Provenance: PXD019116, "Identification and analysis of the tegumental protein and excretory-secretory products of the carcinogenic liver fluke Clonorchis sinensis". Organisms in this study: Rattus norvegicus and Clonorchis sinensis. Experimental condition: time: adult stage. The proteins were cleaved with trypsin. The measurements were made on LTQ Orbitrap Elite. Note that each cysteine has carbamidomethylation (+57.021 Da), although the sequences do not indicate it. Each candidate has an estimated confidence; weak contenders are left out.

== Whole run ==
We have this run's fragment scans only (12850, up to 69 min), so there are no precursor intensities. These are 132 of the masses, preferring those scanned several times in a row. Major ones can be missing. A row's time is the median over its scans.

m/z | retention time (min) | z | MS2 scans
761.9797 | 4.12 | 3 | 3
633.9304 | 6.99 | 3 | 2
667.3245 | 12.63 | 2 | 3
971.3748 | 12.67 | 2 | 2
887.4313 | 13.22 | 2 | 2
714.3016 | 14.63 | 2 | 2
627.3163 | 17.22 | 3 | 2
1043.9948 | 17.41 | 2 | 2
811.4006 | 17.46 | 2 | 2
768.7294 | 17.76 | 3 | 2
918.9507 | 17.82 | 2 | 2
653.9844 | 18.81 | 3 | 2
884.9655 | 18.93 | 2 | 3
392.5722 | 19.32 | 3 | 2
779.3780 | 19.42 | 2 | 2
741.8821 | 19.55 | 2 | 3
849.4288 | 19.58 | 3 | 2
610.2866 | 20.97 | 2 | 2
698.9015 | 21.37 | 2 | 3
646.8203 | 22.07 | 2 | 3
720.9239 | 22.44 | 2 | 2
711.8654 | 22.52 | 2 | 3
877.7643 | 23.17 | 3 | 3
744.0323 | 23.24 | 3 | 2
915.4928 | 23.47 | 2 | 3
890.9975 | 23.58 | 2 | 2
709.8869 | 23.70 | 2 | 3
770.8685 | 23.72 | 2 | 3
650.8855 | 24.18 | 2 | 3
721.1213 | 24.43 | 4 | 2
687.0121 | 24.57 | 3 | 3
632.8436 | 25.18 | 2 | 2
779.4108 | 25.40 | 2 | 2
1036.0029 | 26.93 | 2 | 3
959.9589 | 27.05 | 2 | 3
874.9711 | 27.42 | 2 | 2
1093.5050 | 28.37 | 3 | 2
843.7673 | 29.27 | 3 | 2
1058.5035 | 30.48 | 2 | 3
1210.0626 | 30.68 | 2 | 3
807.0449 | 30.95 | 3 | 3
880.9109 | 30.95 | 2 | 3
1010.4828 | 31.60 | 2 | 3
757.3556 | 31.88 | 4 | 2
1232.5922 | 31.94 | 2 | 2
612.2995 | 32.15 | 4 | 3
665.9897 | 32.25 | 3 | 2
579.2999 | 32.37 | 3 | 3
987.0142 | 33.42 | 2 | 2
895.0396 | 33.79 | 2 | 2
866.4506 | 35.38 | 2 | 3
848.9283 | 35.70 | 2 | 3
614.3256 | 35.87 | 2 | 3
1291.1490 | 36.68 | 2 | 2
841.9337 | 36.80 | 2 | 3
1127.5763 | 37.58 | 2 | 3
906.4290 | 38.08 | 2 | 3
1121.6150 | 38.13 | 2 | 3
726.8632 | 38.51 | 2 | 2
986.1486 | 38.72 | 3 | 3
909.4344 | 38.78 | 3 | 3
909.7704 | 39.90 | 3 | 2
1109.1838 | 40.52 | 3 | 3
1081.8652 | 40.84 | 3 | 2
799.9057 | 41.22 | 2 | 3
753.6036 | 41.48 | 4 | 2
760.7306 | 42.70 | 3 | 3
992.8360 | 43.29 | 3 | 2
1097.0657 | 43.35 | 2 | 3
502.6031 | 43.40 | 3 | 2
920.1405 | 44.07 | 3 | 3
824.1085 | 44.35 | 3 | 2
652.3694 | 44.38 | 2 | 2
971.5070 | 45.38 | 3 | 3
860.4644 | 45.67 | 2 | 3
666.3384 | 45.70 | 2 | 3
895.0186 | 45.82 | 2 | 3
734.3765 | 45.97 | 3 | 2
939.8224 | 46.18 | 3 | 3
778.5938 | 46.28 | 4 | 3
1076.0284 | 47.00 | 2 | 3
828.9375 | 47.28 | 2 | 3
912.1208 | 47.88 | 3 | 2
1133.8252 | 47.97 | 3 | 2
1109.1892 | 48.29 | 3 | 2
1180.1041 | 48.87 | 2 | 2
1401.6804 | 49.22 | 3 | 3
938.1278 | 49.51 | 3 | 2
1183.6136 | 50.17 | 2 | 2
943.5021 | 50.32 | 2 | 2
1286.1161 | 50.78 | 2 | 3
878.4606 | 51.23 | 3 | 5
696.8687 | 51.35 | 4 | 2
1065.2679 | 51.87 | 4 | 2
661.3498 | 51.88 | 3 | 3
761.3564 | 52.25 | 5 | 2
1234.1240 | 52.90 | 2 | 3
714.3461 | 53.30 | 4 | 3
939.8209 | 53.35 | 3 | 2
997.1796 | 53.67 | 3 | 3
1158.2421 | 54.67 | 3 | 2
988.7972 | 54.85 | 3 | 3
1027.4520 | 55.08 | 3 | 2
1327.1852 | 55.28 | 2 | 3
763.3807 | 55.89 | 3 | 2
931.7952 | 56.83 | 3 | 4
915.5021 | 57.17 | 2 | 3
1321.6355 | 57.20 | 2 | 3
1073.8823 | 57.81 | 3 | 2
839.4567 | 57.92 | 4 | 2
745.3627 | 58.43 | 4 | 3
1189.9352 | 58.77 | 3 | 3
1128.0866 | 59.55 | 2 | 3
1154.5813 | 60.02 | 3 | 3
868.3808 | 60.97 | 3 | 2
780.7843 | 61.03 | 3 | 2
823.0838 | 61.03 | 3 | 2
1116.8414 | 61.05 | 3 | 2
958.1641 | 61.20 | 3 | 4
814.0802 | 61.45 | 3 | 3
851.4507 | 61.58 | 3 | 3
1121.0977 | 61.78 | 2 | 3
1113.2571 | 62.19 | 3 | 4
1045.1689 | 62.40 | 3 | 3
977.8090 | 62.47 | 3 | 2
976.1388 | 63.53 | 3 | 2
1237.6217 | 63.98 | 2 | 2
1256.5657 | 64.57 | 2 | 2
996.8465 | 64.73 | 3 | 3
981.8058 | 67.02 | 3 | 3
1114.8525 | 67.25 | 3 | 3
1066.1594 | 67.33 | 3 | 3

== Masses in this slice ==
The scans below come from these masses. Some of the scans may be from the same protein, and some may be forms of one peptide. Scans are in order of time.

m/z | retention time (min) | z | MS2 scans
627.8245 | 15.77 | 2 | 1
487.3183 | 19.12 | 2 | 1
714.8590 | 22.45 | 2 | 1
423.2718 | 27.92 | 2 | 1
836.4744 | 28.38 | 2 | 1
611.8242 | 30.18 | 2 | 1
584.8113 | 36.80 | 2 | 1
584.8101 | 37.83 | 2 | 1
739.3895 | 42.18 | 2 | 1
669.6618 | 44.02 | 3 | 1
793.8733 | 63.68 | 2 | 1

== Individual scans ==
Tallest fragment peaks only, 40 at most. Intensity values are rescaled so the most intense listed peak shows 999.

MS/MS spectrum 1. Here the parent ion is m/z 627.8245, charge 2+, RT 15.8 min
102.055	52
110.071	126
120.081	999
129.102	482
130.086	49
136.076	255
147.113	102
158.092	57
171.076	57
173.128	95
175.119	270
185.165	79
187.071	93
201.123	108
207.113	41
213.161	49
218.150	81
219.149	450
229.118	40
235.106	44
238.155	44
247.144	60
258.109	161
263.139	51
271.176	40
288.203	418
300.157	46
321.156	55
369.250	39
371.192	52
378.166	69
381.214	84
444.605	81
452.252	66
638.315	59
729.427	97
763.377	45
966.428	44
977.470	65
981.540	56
Best match: FVEGALGEAYAK (99%)
From: Tubulin polymerization-promoting protein member 2 (CSKR_113022, A0A419QFE1)
Peak assignments: immonium E at 102.055; immonium F at 120.081; y1-H2O at 129.102; y1-NH3 at 130.086; immonium Y at 136.076; y1 at 147.113; internal EG at 187.071; y2-NH3 at 201.123; internal AY-CO at 207.113; y2 at 218.150; a2 at 219.149; internal VE at 229.118; internal AY at 235.106; b2 at 247.144; internal EGA at 258.109; internal LGE at 300.157; internal EGAL at 371.192; y3 at 381.214; y4 at 452.252; y6 at 638.315

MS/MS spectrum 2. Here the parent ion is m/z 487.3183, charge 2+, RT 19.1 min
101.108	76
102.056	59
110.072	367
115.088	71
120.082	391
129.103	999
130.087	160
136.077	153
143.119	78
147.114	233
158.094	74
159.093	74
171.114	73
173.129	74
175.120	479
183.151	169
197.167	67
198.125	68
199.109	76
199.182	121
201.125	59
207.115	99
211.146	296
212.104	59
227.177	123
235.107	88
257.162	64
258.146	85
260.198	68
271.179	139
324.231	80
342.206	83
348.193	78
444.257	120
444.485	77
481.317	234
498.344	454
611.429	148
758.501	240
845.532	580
Best match: KSFLPLLR (99%)
From: D-beta-hydroxybutyrate dehydrogenase, mitochondrial (Bdh1, P29147, Rattus norvegicus)
Peak assignments: a1 at 101.108; immonium F at 120.082; y1-NH3 at 158.094; y1 at 175.120; internal LP-CO at 183.151; b2-H2O at 198.125; b2-NH3 at 199.109; internal LL-CO at 199.182; internal LP at 211.146; internal LL at 227.177; y2-NH3 at 271.179; internal LPL at 324.231; internal SFL at 348.193; y4-NH3 at 481.317; y4 at 498.344; y5 at 611.429; y6 at 758.501; y7 at 845.532

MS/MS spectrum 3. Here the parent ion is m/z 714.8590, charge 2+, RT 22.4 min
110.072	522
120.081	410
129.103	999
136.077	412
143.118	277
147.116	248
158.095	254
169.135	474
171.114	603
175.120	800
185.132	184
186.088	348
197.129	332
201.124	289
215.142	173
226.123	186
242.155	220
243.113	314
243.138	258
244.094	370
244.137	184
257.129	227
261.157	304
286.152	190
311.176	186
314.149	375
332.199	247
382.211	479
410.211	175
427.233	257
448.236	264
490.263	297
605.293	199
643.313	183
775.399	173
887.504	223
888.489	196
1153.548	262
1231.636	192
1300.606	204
Best match: KFGVEAFSDCLR (75%)
From: D-beta-hydroxybutyrate dehydrogenase, mitochondrial (Bdh1, P29147, Rattus norvegicus), if the peptide is right
Peak assignments: immonium F at 120.081; y1-NH3 at 158.095; y1 at 175.120; y3 at 448.236; y10 at 1153.548; y11 at 1300.606

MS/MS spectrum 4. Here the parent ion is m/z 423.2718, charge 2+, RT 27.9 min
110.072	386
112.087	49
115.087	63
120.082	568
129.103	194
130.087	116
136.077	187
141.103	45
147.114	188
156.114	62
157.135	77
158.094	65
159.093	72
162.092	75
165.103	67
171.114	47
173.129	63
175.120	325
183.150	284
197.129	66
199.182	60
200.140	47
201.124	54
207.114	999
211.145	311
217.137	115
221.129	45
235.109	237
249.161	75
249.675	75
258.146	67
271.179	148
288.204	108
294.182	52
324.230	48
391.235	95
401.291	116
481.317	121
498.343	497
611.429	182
Compared with scan 2, this peptide measures about 128.09 Da lighter. Recurring here: scan 2's y1, y4 and y5.
Best match: SFLPLLR (98%)
From: D-beta-hydroxybutyrate dehydrogenase, mitochondrial (Bdh1, P29147, Rattus norvegicus)
Peak assignments: immonium R-NH3 at 112.087; immonium F at 120.082; y1-NH3 at 158.094; y1 at 175.120; internal LP-CO at 183.150; a2 at 207.114; internal LP at 211.145; b2 at 235.109; y4 2+ at 249.675; y2-NH3 at 271.179; y2 at 288.204; internal LPL at 324.230; y3 at 401.291; y4-NH3 at 481.317; y4 at 498.343; y5 at 611.429

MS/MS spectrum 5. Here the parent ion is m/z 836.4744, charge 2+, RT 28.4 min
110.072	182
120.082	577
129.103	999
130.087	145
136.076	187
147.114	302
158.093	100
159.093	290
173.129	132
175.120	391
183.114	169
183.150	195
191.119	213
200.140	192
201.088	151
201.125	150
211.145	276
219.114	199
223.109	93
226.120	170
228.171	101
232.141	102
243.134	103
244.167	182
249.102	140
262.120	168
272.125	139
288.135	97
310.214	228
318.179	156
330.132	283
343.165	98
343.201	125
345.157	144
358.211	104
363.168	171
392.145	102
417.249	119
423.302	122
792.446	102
Best match: VKDVDEFPLVLVGNK (90%)
From: DNA-binding transcription factor rap1 (CSKR_108954, A0A8T1MPQ5)
Peak assignments: immonium F at 120.082; y1-H2O at 129.103; y1-NH3 at 130.087; y1 at 147.114; b2-NH3 at 211.145; b2 at 228.171; internal PLV at 310.214; y3 at 318.179; internal DVD at 330.132; b3 at 343.201; internal DEF at 392.145; y4 at 417.249; internal PLVL at 423.302

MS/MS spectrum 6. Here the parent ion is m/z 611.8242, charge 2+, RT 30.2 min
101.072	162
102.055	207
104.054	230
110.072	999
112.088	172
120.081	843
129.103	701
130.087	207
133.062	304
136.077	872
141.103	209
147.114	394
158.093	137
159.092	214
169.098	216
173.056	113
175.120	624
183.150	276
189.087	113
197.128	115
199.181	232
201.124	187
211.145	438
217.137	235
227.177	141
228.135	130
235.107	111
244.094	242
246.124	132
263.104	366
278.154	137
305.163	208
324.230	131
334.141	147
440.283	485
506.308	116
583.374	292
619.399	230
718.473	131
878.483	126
Best match: DQTCVIAIFR (99%)
From: Prostamide/prostaglandin F synthase (CSKR_104137, A0A8T1MKK6)
Peak assignments: immonium Q at 101.072; immonium R-NH3 at 112.088; immonium F at 120.081; y1-NH3 at 158.093; y1 at 175.120; b2 at 244.094; y2-NH3 at 305.163; y4 at 506.308; y5 at 619.399; y6 at 718.473; y7 at 878.483

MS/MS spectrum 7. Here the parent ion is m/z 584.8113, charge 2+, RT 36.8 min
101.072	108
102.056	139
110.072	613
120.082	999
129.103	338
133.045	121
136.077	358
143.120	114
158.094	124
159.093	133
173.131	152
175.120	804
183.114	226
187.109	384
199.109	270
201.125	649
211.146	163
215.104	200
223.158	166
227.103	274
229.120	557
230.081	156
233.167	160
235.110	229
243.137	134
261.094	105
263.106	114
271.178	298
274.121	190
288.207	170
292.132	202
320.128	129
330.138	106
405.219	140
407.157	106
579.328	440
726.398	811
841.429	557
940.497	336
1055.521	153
Best match: LDVDFGSFIR (99%)
From: Tubulin polymerization-promoting protein member 2 (CSKR_113022, A0A419QFE1)
Peak assignments: immonium F at 120.082; y1-NH3 at 158.094; y1 at 175.120; internal DV-CO at 187.109; a2 at 201.125; internal DV at 215.104; b2 at 229.120; internal SF at 235.110; internal DF at 263.106; y2-NH3 at 271.178; internal FGS-H2O at 274.121; y2 at 288.207; internal FGS at 292.132; internal DFG at 320.128; internal GSFI at 405.219; internal DFGS at 407.157; y5 at 579.328; y6 at 726.398; y7 at 841.429; y8 at 940.497; y9 at 1055.521

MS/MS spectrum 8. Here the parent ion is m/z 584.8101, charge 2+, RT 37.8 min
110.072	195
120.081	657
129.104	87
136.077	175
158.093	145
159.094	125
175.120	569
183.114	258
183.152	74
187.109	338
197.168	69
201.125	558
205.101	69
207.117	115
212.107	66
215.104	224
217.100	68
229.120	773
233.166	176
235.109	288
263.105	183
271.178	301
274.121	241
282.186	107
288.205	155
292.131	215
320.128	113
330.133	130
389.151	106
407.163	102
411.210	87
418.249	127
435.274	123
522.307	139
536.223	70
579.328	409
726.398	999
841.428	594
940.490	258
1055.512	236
The same precursor as scan 7. The peaks in common include that scan's b2, y1, y2, y5, y6, y7, y8 and y9.
Best match: LDVDFGSFIR (99%)
From: Tubulin polymerization-promoting protein member 2 (CSKR_113022, A0A419QFE1)
Peak assignments: immonium F at 120.081; y1-NH3 at 158.093; y1 at 175.120; internal DV-CO at 187.109; a2 at 201.125; internal DV at 215.104; internal SF-H2O at 217.100; b2 at 229.120; internal SF at 235.109; internal DF at 263.105; y2-NH3 at 271.178; internal FGS-H2O at 274.121; y2 at 288.205; internal FGS at 292.131; internal DFG at 320.128; internal DVD at 330.133; y3-NH3 at 418.249; y3 at 435.274; y4 at 522.307; y5 at 579.328; y6 at 726.398; y7 at 841.428; y8 at 940.490; y9 at 1055.512

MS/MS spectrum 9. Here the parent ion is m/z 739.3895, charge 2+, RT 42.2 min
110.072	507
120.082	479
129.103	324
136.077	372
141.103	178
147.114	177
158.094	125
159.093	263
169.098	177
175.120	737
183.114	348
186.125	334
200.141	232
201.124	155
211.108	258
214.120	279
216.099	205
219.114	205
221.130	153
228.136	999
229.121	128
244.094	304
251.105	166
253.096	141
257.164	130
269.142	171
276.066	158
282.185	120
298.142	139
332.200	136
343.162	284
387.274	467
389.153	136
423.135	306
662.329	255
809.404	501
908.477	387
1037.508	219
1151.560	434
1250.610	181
Best match: INVNEVFCDLVR (99%)
From: DNA-binding transcription factor rap1 (CSKR_108954, A0A8T1MPQ5)
Peak assignments: immonium F at 120.082; y1-NH3 at 158.094; y1 at 175.120; internal NV-CO at 186.125; a2 at 200.141; internal EV-CO at 201.124; b2-NH3 at 211.108; internal NV at 214.120; internal NE-CO at 216.099; b2 at 228.136; internal EV at 229.121; internal NE at 244.094; y2-NH3 at 257.164; internal CD at 276.066; internal VNE at 343.162; y3 at 387.274; internal CDL at 389.153; internal FCD at 423.135; y5 at 662.329; y6 at 809.404; y7 at 908.477; y8 at 1037.508; y9 at 1151.560; y10 at 1250.610

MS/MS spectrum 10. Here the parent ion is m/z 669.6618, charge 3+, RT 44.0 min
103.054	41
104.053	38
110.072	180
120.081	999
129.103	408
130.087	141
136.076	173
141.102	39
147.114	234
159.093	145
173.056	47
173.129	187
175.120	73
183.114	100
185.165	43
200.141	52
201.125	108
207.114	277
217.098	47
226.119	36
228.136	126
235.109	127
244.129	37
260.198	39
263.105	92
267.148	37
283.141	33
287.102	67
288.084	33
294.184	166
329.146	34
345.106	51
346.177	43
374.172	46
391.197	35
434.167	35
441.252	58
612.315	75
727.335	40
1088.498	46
Best match: ISFDGDGVKDFVDGNFFK (90%)
From: Prostamide/prostaglandin F synthase (CSKR_104137, A0A8T1MKK6)
Peak assignments: immonium F at 120.081; y1-H2O at 129.103; y1-NH3 at 130.087; y1 at 147.114; internal DG at 173.056; a2 at 173.129; b2-H2O at 183.114; b2 at 201.125; internal SF-CO at 207.114; internal SF-H2O at 217.098; internal SF at 235.109; internal KD at 244.129; internal FD at 263.105; internal DGN at 287.102; internal DGD at 288.084; y2 at 294.184; internal GDGV at 329.146; internal DGDG at 345.106; internal KDF at 391.197; internal DGNF at 434.167; y3 at 441.252; y5 at 612.315; y6 at 727.335; y9 at 1088.498

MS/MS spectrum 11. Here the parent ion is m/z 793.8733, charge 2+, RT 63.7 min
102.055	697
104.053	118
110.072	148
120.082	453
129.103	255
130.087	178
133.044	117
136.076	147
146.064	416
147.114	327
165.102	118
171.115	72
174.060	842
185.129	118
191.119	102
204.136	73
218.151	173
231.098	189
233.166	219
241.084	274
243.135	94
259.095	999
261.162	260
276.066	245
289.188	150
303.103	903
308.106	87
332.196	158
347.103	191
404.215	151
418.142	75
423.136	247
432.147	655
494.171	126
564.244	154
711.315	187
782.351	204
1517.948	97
Best match: [+42.0106]-MEEIFLAFCDAAK (99%)
From: Tubulin polymerization-promoting protein member 2 (CSKR_113022, A0A419QFE1)
Peak assignments: immonium E at 102.055; immonium M at 104.053; immonium F at 120.082; y1-H2O at 129.103; y1-NH3 at 130.087; immonium C(cam) at 133.044; a1 at 146.064; y1 at 147.114; b1 at 174.060; internal LA at 185.129; y2 at 218.151; internal EE-CO at 231.098; internal IF-CO at 233.166; internal EE-H2O at 241.084; internal EI at 243.135; internal EE at 259.095; internal IF at 261.162; internal CD at 276.066; y3 at 289.188; b2 at 303.103; internal FC at 308.106; internal FLA at 332.196; internal CDA at 347.103; y4 at 404.215; internal CDAA at 418.142; internal FCD at 423.136; b3 at 432.147; internal AFCD at 494.171; y5 at 564.244; y6 at 711.315; y7 at 782.351

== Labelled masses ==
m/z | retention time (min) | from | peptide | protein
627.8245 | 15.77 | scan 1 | FVEGALGEAYAK | Tubulin polymerization-promoting protein member 2 (A0A419QFE1)
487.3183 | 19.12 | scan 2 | KSFLPLLR | Bdh1
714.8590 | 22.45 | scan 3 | KFGVEAFSDCLR (uncertain) | Bdh1, if the peptide is right
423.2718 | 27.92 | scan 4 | SFLPLLR | Bdh1
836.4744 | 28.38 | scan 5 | VKDVDEFPLVLVGNK | DNA-binding transcription factor rap1 (A0A8T1MPQ5)
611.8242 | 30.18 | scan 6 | DQTCVIAIFR | Prostamide/prostaglandin F synthase (A0A8T1MKK6)
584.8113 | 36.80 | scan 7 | LDVDFGSFIR | Tubulin polymerization-promoting protein member 2 (A0A419QFE1)
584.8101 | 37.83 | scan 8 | LDVDFGSFIR | Tubulin polymerization-promoting protein member 2 (A0A419QFE1)
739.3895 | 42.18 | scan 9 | INVNEVFCDLVR | DNA-binding transcription factor rap1 (A0A8T1MPQ5)
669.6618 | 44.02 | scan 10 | ISFDGDGVKDFVDGNFFK | Prostamide/prostaglandin F synthase (A0A8T1MKK6)
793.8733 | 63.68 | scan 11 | [+42.0106]-MEEIFLAFCDAAK | Tubulin polymerization-promoting protein member 2 (A0A419QFE1)

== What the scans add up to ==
- Scans 1, 7, 8 and 11: 3 peptides of Tubulin polymerization-promoting protein member 2 (CSKR_113022, A0A419QFE1). These scans cover residues 1-13 and 56-77 of its 169 residues.
- Scans 2 and 4: 2 peptides of D-beta-hydroxybutyrate dehydrogenase, mitochondrial (Bdh1, P29147, Rattus norvegicus). These scans cover residues 177-184 of its 343 residues. Scan 3 may belong here too.
- Scans 5 and 9: 2 peptides of DNA-binding transcription factor rap1 (CSKR_108954, A0A8T1MPQ5). These scans cover residues 53-67 and 101-112 of its 134 residues.
- Scans 6 and 10: 2 peptides of Prostamide/prostaglandin F synthase (CSKR_104137, A0A8T1MKK6). These scans cover residues 35-44 and 75-92 of its 209 residues.